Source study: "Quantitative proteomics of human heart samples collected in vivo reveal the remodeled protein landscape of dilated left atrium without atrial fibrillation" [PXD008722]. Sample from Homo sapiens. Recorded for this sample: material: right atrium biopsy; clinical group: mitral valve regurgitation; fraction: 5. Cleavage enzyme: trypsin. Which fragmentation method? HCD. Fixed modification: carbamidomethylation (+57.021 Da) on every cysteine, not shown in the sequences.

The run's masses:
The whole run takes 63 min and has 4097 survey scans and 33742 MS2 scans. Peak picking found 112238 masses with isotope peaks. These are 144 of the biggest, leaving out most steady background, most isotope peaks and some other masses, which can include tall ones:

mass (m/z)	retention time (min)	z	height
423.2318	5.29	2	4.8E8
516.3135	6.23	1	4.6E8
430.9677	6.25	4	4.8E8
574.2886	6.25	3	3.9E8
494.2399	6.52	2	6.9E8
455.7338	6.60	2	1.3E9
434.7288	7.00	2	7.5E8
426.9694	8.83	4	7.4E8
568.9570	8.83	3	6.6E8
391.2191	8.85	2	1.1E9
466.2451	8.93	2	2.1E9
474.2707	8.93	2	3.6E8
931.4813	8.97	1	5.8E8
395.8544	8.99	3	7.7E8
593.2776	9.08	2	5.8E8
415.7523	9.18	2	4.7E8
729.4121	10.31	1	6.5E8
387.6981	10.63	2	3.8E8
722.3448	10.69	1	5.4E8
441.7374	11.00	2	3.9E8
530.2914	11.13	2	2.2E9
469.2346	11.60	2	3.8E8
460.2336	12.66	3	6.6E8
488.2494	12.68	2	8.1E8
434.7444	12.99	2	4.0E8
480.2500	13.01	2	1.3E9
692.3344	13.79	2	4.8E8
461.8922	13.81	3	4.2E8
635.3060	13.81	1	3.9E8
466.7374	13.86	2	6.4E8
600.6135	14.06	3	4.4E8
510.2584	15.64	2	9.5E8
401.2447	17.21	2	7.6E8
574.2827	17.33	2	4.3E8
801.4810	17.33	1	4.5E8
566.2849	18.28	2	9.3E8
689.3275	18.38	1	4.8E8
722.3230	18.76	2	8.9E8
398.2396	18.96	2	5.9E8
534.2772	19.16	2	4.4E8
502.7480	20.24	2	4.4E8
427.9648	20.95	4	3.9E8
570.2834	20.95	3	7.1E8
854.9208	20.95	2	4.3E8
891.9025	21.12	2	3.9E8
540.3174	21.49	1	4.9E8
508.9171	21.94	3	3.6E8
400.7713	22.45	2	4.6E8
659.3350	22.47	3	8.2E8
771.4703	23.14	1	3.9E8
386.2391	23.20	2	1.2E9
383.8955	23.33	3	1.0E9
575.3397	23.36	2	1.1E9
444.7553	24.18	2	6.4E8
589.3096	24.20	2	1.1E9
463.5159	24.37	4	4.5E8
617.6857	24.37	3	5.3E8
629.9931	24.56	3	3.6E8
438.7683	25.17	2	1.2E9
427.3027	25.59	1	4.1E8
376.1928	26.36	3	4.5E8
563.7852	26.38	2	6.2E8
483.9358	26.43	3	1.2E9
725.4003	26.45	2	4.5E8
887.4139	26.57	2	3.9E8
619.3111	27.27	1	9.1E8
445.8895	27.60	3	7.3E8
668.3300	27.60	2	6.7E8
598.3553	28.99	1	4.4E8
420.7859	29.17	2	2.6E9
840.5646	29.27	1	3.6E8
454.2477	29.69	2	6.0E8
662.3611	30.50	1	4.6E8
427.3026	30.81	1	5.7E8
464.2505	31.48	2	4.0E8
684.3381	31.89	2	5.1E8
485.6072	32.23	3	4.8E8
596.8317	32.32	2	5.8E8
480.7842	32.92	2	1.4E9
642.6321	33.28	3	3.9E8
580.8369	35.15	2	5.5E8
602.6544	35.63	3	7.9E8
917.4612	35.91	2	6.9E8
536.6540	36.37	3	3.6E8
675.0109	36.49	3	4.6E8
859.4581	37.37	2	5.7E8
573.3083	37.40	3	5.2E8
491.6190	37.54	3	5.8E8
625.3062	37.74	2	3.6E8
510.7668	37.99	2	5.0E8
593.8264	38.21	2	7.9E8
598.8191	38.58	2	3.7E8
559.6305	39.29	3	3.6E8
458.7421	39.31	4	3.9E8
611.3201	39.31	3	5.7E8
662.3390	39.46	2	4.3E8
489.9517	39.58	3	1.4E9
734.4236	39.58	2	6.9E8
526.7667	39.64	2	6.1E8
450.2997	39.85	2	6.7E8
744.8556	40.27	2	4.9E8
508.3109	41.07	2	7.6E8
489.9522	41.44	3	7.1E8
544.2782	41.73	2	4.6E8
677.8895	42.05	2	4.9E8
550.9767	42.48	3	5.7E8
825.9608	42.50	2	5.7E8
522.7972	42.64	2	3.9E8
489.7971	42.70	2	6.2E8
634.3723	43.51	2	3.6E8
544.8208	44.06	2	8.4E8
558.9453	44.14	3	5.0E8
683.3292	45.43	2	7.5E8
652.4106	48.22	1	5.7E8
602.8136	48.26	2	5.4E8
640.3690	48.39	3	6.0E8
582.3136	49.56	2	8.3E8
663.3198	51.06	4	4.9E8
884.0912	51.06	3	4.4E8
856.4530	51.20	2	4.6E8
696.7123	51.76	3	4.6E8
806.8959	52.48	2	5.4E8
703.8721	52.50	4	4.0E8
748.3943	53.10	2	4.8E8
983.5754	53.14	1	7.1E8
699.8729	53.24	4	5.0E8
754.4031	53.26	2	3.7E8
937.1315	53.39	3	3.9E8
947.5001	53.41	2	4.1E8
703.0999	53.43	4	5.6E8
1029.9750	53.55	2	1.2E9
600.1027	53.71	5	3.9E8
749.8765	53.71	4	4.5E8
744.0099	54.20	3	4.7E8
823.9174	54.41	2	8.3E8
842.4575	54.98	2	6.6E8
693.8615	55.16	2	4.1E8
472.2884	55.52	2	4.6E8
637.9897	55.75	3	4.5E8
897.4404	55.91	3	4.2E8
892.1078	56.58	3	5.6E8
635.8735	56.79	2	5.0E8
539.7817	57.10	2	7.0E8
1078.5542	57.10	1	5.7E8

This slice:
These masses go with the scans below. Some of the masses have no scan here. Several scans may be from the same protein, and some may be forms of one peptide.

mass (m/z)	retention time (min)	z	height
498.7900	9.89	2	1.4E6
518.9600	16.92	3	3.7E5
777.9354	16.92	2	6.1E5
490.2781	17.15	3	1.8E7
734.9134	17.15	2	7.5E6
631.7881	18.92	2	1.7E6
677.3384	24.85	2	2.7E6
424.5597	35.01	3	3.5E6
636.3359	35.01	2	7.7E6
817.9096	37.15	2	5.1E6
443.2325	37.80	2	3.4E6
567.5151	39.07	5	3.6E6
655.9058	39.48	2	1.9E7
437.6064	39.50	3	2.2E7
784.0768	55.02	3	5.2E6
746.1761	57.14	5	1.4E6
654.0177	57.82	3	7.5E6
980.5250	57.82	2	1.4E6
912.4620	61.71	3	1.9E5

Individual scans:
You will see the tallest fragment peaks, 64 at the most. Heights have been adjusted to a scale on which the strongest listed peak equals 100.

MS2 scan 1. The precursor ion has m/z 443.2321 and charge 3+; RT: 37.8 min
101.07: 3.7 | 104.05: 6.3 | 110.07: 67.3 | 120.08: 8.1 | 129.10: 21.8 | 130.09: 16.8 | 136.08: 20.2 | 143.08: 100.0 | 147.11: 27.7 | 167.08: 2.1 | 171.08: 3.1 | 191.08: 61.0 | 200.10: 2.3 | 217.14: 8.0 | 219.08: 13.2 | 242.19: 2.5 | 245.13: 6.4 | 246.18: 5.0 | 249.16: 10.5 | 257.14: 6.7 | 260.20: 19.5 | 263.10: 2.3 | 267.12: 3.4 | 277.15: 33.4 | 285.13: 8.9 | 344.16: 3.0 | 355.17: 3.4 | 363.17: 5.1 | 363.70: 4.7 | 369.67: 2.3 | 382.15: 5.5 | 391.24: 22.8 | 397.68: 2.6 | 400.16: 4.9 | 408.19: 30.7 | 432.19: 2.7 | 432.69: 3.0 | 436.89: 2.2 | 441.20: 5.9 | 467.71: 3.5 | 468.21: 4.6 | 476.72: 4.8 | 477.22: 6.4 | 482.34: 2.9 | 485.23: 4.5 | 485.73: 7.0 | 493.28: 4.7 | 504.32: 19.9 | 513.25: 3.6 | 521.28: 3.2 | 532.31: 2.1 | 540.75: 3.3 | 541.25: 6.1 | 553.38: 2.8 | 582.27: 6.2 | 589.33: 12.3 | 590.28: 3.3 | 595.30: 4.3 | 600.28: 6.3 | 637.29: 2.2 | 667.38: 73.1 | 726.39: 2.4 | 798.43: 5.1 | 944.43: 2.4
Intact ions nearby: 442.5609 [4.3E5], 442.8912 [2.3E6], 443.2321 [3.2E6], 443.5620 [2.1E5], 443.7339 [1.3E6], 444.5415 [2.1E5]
Leading candidate: no confident match

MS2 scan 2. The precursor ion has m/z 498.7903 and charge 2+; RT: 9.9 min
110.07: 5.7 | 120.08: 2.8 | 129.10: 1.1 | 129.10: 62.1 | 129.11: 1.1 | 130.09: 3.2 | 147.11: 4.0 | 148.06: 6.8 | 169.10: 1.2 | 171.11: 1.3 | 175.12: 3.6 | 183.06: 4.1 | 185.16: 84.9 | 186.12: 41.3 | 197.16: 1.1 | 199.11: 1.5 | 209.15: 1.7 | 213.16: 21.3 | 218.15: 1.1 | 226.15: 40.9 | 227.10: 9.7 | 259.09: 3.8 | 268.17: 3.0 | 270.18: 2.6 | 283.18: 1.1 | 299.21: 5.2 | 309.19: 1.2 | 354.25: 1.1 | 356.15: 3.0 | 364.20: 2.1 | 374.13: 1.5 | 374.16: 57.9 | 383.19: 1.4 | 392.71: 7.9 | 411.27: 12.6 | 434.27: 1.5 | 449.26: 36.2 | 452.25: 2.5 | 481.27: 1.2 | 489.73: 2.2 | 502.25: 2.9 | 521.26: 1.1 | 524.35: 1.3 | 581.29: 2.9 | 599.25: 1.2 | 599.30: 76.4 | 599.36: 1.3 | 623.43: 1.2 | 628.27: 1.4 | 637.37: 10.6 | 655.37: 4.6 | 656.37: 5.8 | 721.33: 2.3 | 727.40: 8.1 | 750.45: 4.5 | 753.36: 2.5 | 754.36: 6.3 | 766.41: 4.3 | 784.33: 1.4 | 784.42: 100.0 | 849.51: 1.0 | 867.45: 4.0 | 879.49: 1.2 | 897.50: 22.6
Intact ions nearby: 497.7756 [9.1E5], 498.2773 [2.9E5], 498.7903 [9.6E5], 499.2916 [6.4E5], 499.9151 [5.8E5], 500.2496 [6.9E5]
Leading candidate: VLGKPKPEE (99%)
Peaks accounted for: 148.06 y1, 374.16 y3, 502.25 y4, 599.30 y5, 727.40 y6, 364.20 y6++, 784.42 y7, 392.71 y7++, 897.50 y8, 449.26 y8++, 213.16 b2, 270.18 b3, 623.43 b6, 849.51 b8, 259.09 y2-H2O, 356.15 y3-H2O, 581.29 y5-H2O, 766.41 y7-H2O, 879.49 y8-H2O, 185.16 a2, 171.11 internal LG, 186.12 internal GK, 199.11 internal PE-CO, 226.15 internal KP, 227.10 internal PE, 283.18 internal GKP, 299.21 internal LGK, 354.25 internal KPK, 411.27 internal GKPK, 452.25 internal PKPE

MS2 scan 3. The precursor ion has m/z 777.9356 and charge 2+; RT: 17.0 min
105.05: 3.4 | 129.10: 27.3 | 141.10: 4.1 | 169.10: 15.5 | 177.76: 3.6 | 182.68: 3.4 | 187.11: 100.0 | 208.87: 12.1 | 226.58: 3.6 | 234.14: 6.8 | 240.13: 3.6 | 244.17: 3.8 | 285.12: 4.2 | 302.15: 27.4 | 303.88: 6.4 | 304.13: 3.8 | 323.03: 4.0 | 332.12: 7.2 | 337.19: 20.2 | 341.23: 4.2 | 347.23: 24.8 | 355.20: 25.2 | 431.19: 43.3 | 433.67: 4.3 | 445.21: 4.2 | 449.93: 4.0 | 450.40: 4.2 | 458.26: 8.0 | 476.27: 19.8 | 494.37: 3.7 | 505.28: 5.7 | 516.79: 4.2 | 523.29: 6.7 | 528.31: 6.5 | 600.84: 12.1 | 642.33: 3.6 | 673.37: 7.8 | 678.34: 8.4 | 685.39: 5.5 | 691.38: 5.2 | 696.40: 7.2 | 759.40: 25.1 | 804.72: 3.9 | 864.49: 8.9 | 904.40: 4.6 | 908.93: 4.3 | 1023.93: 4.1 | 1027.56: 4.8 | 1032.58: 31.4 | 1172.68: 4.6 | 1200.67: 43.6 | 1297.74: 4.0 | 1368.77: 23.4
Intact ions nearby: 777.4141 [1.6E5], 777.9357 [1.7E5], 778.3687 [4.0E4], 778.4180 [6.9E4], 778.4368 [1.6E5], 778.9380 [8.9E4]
Leading candidate: KEAAKPAPAPAPAPAPA (90%)
Peaks accounted for: 187.11 y2, 355.20 y4, 523.29 y6, 691.38 y8, 1027.56 y12, 528.31 b5, 696.40 b7, 864.49 b9, 1032.58 b11, 516.79 b11++, 1200.67 b13, 600.84 b13++, 1297.74 b14, 1368.77 b15, 169.10 y2-H2O, 337.19 y4-H2O, 240.13 b2-H2O, 1172.68 a13, 505.28 internal PAPAPA

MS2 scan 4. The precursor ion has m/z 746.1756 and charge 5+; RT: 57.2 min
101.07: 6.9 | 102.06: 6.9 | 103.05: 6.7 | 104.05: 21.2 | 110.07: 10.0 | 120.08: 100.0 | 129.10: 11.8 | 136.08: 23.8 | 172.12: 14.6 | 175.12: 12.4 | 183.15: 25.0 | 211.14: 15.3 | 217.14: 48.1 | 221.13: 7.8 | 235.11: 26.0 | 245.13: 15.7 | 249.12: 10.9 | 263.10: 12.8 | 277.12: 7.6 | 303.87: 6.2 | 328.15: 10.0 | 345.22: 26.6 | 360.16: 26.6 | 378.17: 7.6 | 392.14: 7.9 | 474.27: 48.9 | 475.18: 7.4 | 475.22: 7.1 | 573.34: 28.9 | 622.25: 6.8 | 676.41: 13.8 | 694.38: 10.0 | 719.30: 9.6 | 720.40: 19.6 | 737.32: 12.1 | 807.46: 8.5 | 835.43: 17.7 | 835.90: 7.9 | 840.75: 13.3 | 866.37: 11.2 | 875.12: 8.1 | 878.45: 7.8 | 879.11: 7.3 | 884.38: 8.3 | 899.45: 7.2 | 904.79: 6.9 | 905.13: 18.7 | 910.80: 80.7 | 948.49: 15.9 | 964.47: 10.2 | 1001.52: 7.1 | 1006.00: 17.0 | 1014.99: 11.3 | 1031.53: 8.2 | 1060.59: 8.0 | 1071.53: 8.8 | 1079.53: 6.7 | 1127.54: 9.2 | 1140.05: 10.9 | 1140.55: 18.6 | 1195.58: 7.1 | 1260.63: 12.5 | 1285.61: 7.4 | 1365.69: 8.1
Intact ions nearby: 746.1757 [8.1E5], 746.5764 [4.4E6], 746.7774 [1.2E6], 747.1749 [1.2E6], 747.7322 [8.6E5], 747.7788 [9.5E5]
Leading candidate: MLDFETFLPILQHISRN[Deamidated]KEQGTYEDFVEGLR (70%); MLDFETFLPILQHISR[Deamidated]NKEQGTYEDFVEGLR (20%); MLDFETFLPILQHISRNKEQ[Deamidated]GTYEDFVEGLR (10%)
Fragments explained for the first candidate: 175.12 y1, 345.22 y3, 474.27 y4, 573.34 y5, 720.40 y6, 835.43 y7, 964.47 y8, 1127.54 y9, 1285.61 y11, 835.90 y14++, 1014.99 y17++, 1071.53 y18++, 1140.05 y19++, 1260.63 y21++, 840.75 y21+++, 878.45 y22+++, 1365.69 y23++, 910.80 y23+++, 948.49 y24+++, 245.13 b2, 360.16 b3, 737.32 b6, 884.38 b7, 1195.58 y20-NH3++, 719.30 b6-H2O, 866.37 b7-H2O, 217.14 a2, 183.15 internal LP-CO, 211.14 internal LP, 221.13 internal TF-CO, 235.11 internal DF-CO, 249.12 internal TF, 263.10 internal DF, 277.12 internal FE, 378.17 internal FET, 392.14 internal DFE, 101.07 immonium Q, 102.06 immonium E, 104.05 immonium M, 110.07 immonium H, 120.08 immonium F, 136.08 immonium Y, 1140.55 y19++ isotope

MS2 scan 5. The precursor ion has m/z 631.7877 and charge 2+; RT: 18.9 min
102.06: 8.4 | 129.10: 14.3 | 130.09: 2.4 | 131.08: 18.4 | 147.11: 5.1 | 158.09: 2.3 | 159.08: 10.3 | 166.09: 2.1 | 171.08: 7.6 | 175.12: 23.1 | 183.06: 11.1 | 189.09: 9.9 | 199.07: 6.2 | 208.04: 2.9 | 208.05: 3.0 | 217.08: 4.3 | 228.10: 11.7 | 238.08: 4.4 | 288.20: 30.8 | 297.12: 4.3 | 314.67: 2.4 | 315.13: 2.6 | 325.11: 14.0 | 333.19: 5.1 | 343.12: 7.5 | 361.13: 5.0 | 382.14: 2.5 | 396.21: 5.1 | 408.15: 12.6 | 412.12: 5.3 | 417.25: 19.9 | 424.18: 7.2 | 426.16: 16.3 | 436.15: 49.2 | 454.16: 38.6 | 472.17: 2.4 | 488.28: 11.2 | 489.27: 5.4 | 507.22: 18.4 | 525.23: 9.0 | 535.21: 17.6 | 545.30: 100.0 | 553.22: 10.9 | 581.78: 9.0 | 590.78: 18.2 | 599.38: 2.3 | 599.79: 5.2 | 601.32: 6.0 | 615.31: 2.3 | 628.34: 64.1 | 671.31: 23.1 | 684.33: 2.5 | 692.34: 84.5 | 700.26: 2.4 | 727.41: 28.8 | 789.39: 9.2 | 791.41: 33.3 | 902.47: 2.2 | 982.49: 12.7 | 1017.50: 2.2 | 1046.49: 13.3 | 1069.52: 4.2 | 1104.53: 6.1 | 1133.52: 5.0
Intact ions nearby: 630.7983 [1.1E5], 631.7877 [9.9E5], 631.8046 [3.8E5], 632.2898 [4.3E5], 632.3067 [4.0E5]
Leading candidate: ESN[Ammonia-loss]GTVM[Oxidation]GAELR (70%); none of these (30%)
Peaks accounted for: 175.12 y1, 288.20 y2, 417.25 y3, 488.28 y4, 545.30 y5, 692.34 y6, 791.41 y7, 396.21 y7++, 1046.49 y10, 1133.52 y11, 217.08 b2, 472.17 b5, 158.09 y1-NH3, 628.34 y6-CH4SO, 727.41 y7-CH4SO, 982.49 y10-CH4SO, 1069.52 y11-CH4SO, 199.07 b2-H2O, 454.16 b5-H2O, 553.22 b6-H2O, 700.26 b7-H2O, 102.06 a1, 189.09 a2, 599.79 p-CH4SO++, 131.08 internal GT-CO, 159.08 internal GT, 343.12 internal SN[Ammonia-loss]GT

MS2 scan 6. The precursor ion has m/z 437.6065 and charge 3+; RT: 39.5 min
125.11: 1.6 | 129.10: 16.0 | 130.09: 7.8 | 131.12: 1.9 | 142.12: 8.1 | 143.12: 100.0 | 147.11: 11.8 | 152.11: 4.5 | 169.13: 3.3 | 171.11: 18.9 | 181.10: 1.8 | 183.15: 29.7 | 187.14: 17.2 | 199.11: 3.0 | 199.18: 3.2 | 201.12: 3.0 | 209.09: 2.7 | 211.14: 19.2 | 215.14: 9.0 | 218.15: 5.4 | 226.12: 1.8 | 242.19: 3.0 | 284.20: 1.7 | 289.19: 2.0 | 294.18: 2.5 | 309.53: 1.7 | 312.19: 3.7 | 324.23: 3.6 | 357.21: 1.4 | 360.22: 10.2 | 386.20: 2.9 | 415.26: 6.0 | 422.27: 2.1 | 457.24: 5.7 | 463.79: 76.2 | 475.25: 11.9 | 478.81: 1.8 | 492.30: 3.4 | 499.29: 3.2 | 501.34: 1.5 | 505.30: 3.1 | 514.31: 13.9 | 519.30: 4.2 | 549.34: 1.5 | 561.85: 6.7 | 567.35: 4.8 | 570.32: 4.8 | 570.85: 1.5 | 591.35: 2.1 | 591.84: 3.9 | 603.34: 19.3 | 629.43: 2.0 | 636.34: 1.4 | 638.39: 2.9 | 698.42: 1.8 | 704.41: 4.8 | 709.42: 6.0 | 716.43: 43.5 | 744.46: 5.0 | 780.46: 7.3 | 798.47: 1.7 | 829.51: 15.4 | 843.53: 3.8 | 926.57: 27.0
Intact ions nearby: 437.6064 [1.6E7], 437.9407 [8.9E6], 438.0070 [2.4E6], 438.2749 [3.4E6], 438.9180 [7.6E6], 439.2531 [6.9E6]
Leading candidate: GLLTPIIKDAAAK (99%)
Peaks accounted for: 147.11 y1, 218.15 y2, 289.19 y3, 360.22 y4, 475.25 y5, 603.34 y6, 716.43 y7, 829.51 y8, 415.26 y8++, 926.57 y9, 463.79 y9++, 514.31 y10++, 570.85 y11++, 171.11 b2, 284.20 b3, 129.10 y1-H2O, 130.09 y1-NH3, 201.12 y2-NH3, 457.24 y5-H2O, 698.42 y7-H2O, 505.30 y10-H2O++, 561.85 y11-H2O++, 143.12 a2, 181.10 internal TP-H2O, 183.15 internal PI-CO, 187.14 internal LT-CO, 199.11 internal TP, 211.14 internal PI, 215.14 internal LT, 242.19 internal IK, 294.18 internal LTP-H2O, 312.19 internal LTP, 324.23 internal PII, 357.21 internal IKD, 386.20 internal KDAA, 567.35 internal PIIKD, 638.39 internal PIIKDA

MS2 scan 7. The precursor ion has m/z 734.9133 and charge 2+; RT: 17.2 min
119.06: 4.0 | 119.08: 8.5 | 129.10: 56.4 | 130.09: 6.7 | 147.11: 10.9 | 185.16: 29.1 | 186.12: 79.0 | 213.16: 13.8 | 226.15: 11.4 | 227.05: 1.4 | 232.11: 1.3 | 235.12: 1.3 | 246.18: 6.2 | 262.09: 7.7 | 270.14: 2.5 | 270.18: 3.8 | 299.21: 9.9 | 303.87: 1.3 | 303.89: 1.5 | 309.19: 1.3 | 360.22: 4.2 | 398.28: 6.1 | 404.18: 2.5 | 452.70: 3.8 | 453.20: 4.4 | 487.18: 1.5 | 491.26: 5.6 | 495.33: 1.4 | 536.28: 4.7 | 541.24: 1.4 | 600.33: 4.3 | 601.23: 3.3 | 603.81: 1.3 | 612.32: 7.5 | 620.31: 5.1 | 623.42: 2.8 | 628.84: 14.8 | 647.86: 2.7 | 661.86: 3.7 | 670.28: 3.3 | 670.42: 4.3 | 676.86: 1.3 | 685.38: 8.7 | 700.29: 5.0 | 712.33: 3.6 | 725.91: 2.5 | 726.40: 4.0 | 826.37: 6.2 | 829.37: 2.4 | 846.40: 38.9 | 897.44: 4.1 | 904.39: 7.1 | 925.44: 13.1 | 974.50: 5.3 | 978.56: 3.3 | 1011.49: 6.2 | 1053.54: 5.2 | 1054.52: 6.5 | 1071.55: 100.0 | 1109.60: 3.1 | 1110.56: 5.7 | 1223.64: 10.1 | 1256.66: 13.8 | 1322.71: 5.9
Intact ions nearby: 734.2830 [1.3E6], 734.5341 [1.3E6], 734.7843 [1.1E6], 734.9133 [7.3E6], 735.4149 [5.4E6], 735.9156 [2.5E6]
Relative to scan 2, this peptide measures about 472.25 Da heavier. Recurring here: scan 2's b2, b3 and b6. Moved by the same mass, divided by the ion's charge: that scan's y1 to 620.31 (y5 here), y3 to 846.40 (y7 here), y4 to 974.50 (y8 here), y5 to 1071.55 (y9 here), y6++ to 600.33 (y10++ here).
Leading candidate: VLGKPKPEEMNVK (99%)
Peaks accounted for: 147.11 y1, 246.18 y2, 360.22 y3, 491.26 y4, 620.31 y5, 846.40 y7, 974.50 y8, 1071.55 y9, 536.28 y9++, 600.33 y10++, 1256.66 y11, 628.84 y11++, 685.38 y12++, 213.16 b2, 270.18 b3, 398.28 b4, 495.33 b5, 623.42 b6, 978.56 b9, 1109.60 b10, 1223.64 b11, 612.32 b11++, 1322.71 b12, 661.86 b12++, 129.10 y1-H2O, 130.09 y1-NH3, 829.37 y7-NH3, 1053.54 y9-H2O, 1054.52 y9-NH3, 676.86 y12-NH3++, 603.81 b11-NH3++, 185.16 a2, 725.91 p-H2O++, 726.40 p-NH3++, 186.12 internal GK, 226.15 internal KP, 299.21 internal LGK, 487.18 internal PEEM, 601.23 internal PEEMN, 700.29 internal PEEMNV, 712.33 internal PKPEEM

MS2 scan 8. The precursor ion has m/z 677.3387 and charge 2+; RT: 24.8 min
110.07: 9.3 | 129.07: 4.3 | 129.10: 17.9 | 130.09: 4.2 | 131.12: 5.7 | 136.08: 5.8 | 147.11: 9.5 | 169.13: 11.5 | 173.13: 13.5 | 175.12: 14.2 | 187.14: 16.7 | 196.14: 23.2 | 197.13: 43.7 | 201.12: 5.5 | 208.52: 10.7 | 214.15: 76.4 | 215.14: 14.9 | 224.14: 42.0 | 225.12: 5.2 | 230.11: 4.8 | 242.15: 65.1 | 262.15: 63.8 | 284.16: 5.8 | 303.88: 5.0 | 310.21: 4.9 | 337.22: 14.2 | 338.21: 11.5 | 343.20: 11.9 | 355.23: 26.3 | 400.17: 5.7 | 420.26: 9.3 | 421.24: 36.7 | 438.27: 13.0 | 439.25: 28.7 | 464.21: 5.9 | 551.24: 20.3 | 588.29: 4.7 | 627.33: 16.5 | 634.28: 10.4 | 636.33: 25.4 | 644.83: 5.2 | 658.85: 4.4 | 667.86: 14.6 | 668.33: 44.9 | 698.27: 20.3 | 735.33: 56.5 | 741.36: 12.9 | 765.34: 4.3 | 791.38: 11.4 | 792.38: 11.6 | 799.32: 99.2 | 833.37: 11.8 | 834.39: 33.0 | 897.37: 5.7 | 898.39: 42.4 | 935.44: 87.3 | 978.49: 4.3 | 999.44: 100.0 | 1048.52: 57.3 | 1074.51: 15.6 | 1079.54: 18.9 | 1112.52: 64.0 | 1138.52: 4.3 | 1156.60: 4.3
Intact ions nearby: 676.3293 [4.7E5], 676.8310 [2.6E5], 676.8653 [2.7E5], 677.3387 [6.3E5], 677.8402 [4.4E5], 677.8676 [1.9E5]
Leading candidate: QLITVTM[Oxidation]SSDSR (99%)
Peaks accounted for: 175.12 y1, 262.15 y2, 464.21 y4, 551.24 y5, 698.27 y6, 799.32 y7, 400.17 y7++, 898.39 y8, 999.44 y9, 1112.52 y10, 242.15 b2, 355.23 b3, 634.28 y6-CH4SO, 735.33 y7-CH4SO, 834.39 y8-CH4SO, 935.44 y9-CH4SO, 1048.52 y10-CH4SO, 224.14 b2-H2O, 225.12 b2-NH3, 337.22 b3-H2O, 338.21 b3-NH3, 438.27 b4-H2O, 439.25 b4-NH3, 1074.51 b10-H2O, 214.15 a2, 668.33 p-H2O++, 173.13 internal TV-CO, 187.14 internal IT-CO, 197.13 internal IT-H2O, 201.12 internal TV, 215.14 internal IT

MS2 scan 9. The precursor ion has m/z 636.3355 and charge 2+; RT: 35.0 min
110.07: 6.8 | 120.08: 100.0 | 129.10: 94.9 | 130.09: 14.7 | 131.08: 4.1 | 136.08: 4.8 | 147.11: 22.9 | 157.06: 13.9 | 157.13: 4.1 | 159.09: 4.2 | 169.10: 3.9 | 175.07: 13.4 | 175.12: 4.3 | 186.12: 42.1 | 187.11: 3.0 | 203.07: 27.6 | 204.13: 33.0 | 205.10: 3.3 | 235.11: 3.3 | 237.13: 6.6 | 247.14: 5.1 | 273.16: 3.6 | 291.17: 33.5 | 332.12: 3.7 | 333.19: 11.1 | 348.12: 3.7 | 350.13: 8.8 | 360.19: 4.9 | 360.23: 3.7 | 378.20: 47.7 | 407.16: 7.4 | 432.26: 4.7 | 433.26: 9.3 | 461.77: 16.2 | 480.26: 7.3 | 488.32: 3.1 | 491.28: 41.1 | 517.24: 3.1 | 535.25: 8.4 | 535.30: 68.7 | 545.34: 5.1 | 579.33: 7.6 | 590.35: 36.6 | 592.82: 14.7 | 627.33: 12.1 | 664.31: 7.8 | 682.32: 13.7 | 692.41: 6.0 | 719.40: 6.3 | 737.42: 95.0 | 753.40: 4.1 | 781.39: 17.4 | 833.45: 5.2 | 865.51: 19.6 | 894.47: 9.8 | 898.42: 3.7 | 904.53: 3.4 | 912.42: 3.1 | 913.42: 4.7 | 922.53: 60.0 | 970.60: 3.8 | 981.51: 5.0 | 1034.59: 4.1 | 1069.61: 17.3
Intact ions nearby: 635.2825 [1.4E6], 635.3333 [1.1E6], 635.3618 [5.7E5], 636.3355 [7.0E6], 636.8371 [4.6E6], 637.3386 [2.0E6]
Leading candidate: SDFGKFVLSSGK (99%)
Peaks accounted for: 147.11 y1, 204.13 y2, 291.17 y3, 378.20 y4, 491.28 y5, 590.35 y6, 737.42 y7, 865.51 y8, 433.26 y8++, 922.53 y9, 461.77 y9++, 1069.61 y10, 535.30 y10++, 592.82 y11++, 203.07 b2, 350.13 b3, 407.16 b4, 535.25 b5, 682.32 b6, 781.39 b7, 894.47 b8, 981.51 b9, 129.10 y1-H2O, 130.09 y1-NH3, 186.12 y2-H2O, 187.11 y2-NH3, 273.16 y3-H2O, 360.19 y4-H2O, 719.40 y7-H2O, 904.53 y9-H2O, 332.12 b3-H2O, 517.24 b5-H2O, 664.31 b6-H2O, 175.07 a2, 753.40 a7, 627.33 p-H2O++, 205.10 internal FG, 247.14 internal FV, 333.19 internal FGK, 360.23 internal FVL, 432.26 internal GKFV, 480.26 internal FGKF, 488.32 internal KFVL, 120.08 immonium F

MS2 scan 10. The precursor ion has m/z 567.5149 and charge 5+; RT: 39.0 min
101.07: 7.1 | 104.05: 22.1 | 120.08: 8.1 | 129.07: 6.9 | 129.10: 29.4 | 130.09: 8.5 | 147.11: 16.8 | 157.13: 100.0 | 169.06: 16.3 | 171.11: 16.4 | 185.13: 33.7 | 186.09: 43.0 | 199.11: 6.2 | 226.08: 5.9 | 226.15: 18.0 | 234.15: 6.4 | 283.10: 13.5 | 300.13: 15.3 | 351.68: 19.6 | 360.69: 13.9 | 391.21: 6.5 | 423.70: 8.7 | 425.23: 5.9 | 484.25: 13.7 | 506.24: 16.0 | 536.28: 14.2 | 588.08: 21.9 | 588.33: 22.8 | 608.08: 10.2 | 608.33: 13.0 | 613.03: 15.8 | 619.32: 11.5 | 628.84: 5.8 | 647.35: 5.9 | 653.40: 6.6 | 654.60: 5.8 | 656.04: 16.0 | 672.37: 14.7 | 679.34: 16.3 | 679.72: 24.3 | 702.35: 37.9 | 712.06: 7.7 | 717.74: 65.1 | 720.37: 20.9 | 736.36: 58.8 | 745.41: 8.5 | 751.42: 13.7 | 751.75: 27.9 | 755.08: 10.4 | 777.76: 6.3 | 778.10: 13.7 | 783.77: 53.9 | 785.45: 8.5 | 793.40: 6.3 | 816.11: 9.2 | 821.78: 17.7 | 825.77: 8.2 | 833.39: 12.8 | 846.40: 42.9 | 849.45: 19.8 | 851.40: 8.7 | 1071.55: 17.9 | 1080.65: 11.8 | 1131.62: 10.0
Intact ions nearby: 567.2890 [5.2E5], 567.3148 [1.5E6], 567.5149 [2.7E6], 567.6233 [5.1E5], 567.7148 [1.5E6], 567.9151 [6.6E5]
Leading candidate: ALGQNPTNAEVLRVLGKPKPEEMNVK at M+1 (90%)
Peaks accounted for: 147.11 y1, 846.40 y7, 423.70 y7++, 1071.55 y9, 536.28 y9++, 628.84 y11++, 613.03 y16+++, 656.04 y17+++, 679.72 y18+++, 717.74 y19+++, 751.42 y20+++, 783.77 y21+++, 821.78 y22+++, 185.13 b2, 484.25 b5, 129.10 y1-H2O, 130.09 y1-NH3, 157.13 a2, 171.11 internal LG, 186.09 internal GQ, 199.11 internal PT, 226.15 internal KP, 300.13 internal GQN, 101.07 immonium Q, 104.05 immonium M, 751.75 y20+++ isotope

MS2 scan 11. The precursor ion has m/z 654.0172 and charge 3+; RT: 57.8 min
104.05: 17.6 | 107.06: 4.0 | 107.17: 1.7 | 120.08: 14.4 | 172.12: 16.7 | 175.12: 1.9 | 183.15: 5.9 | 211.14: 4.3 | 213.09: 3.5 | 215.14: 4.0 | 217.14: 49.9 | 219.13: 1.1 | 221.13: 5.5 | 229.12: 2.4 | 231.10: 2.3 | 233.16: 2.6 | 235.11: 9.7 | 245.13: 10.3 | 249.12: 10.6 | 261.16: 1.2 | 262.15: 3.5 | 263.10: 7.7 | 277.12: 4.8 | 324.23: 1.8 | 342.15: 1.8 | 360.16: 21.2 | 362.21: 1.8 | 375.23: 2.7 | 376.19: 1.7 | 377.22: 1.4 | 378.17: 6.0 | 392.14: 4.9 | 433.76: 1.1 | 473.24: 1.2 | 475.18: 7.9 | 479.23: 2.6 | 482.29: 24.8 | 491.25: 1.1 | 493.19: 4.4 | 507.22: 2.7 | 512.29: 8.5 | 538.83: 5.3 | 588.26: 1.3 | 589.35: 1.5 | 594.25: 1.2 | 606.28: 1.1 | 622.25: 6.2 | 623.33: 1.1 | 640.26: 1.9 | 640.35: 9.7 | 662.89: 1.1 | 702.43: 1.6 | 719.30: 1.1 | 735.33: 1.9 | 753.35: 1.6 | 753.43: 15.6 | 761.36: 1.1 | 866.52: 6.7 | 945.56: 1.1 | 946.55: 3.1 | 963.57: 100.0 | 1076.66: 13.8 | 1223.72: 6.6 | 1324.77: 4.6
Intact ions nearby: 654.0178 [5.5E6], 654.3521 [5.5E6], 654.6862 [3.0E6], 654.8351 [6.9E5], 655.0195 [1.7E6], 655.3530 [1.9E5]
Leading candidate: MLDFETFLPILQHISR (99%)
Peaks accounted for: 175.12 y1, 262.15 y2, 375.23 y3, 512.29 y4, 640.35 y5, 753.43 y6, 377.22 y6++, 866.52 y7, 433.76 y7++, 963.57 y8, 482.29 y8++, 1076.66 y9, 538.83 y9++, 1223.72 y10, 1324.77 y11, 662.89 y11++, 245.13 b2, 360.16 b3, 507.22 b4, 623.33 y5-NH3, 945.56 y8-H2O, 946.55 y8-NH3, 342.15 b3-H2O, 719.30 b6-H2O, 217.14 a2, 479.23 a4, 183.15 internal LP-CO, 211.14 internal LP, 213.09 internal ET-H2O, 221.13 internal TF-CO, 229.12 internal LD, 231.10 internal ET, 233.16 internal FL-CO, 235.11 internal DF-CO, 249.12 internal TF, 261.16 internal FL, 263.10 internal DF, 277.12 internal FE, 324.23 internal LPI, 362.21 internal TFL, 376.19 internal LDF, 378.17 internal FET, 392.14 internal DFE, 491.25 internal ETFL, 493.19 internal DFET, 589.35 internal PILQH, 702.43 internal PILQHI, 104.05 immonium M, 120.08 immonium F

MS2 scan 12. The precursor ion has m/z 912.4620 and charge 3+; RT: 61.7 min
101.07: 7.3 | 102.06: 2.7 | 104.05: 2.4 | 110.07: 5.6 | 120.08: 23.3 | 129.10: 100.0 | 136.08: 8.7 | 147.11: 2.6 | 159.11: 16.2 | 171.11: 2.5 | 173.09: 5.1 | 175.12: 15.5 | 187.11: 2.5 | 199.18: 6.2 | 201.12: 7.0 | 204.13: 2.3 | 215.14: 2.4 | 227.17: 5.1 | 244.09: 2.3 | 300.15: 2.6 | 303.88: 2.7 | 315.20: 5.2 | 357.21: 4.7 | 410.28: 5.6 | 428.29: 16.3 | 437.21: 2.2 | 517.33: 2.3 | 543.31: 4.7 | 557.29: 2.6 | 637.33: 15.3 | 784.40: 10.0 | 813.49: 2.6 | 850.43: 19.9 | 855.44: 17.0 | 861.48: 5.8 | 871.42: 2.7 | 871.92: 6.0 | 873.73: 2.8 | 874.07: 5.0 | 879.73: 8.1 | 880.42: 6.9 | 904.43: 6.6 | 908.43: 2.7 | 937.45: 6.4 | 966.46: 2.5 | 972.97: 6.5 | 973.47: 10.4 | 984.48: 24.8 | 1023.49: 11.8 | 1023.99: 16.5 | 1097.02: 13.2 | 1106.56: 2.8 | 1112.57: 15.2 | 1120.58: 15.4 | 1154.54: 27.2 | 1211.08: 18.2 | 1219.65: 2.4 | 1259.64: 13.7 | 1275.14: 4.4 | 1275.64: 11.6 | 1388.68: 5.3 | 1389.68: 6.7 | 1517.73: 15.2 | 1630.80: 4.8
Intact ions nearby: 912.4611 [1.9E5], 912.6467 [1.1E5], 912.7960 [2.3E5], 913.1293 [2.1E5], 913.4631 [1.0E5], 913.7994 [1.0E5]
Leading candidate: SVKIDFTADQIEEFKEAFSLFDR (99%)
Peaks accounted for: 175.12 y1, 437.21 y3, 637.33 y5, 784.40 y6, 855.44 y7, 984.48 y8, 1112.57 y9, 1259.64 y10, 1388.68 y11, 1517.73 y12, 1630.80 y13, 937.45 y15++, 972.97 y16++, 1023.49 y17++, 1097.02 y18++, 1154.54 y19++, 1211.08 y20++, 850.43 y21+++, 187.11 b2, 315.20 b3, 428.29 b4, 543.31 b5, 966.46 y8-H2O, 871.42 y14-NH3++, 410.28 b4-H2O, 159.11 a2, 173.09 internal TA, 201.12 internal SL, 244.09 internal DQ, 357.21 internal KID, 101.07 immonium Q, 102.06 immonium E, 120.08 immonium F, 973.47 y16++ isotope, 1023.99 y17++ isotope, 1389.68 y11 isotope

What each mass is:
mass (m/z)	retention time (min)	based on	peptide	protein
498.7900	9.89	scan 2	VLGKPKPEE	MYL4
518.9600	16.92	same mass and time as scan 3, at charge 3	KEAAKPAPAPAPAPAPA	MYL4
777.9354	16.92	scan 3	KEAAKPAPAPAPAPAPA	MYL4
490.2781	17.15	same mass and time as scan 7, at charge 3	VLGKPKPEEMNVK	MYL4
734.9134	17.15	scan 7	VLGKPKPEEMNVK	MYL4
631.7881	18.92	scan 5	ESN[Ammonia-loss]GTVM[Oxidation]GAELR (uncertain)	MYL4, if the peptide is right
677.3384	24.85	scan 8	QLITVTM[Oxidation]SSDSR	PDHX
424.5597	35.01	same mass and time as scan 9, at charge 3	SDFGKFVLSSGK	CALR
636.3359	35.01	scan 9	SDFGKFVLSSGK	CALR
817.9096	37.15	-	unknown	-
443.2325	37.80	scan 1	unknown	-
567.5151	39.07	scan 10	ALGQNPTNAEVLRVLGKPKPEEMNVK at M+1	MYL4
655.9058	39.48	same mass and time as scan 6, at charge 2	GLLTPIIKDAAAK	PDHX
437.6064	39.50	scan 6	GLLTPIIKDAAAK	PDHX
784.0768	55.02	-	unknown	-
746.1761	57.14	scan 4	MLDFETFLPILQHISRN[Deamidated]KEQGTYEDFVEGLR (site uncertain)	MYL4
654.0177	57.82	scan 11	MLDFETFLPILQHISR	MYL4
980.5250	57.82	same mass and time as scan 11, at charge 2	MLDFETFLPILQHISR	MYL4
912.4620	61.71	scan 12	SVKIDFTADQIEEFKEAFSLFDR	MYL4

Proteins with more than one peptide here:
- Scans 2, 3, 4, 7, 10, 11 and 12: 7 peptides of Myosin light chain 4 (MYL4, P12829). These scans cover residues 10-26, 43-65 and 84-140 of its 197 residues. Scan 5 may belong here too.
- Scans 6 and 8: 2 peptides of Pyruvate dehydrogenase protein X component, mitochondrial (PDHX, O00330). These scans cover residues 372-384 and 465-476 of its 501 residues.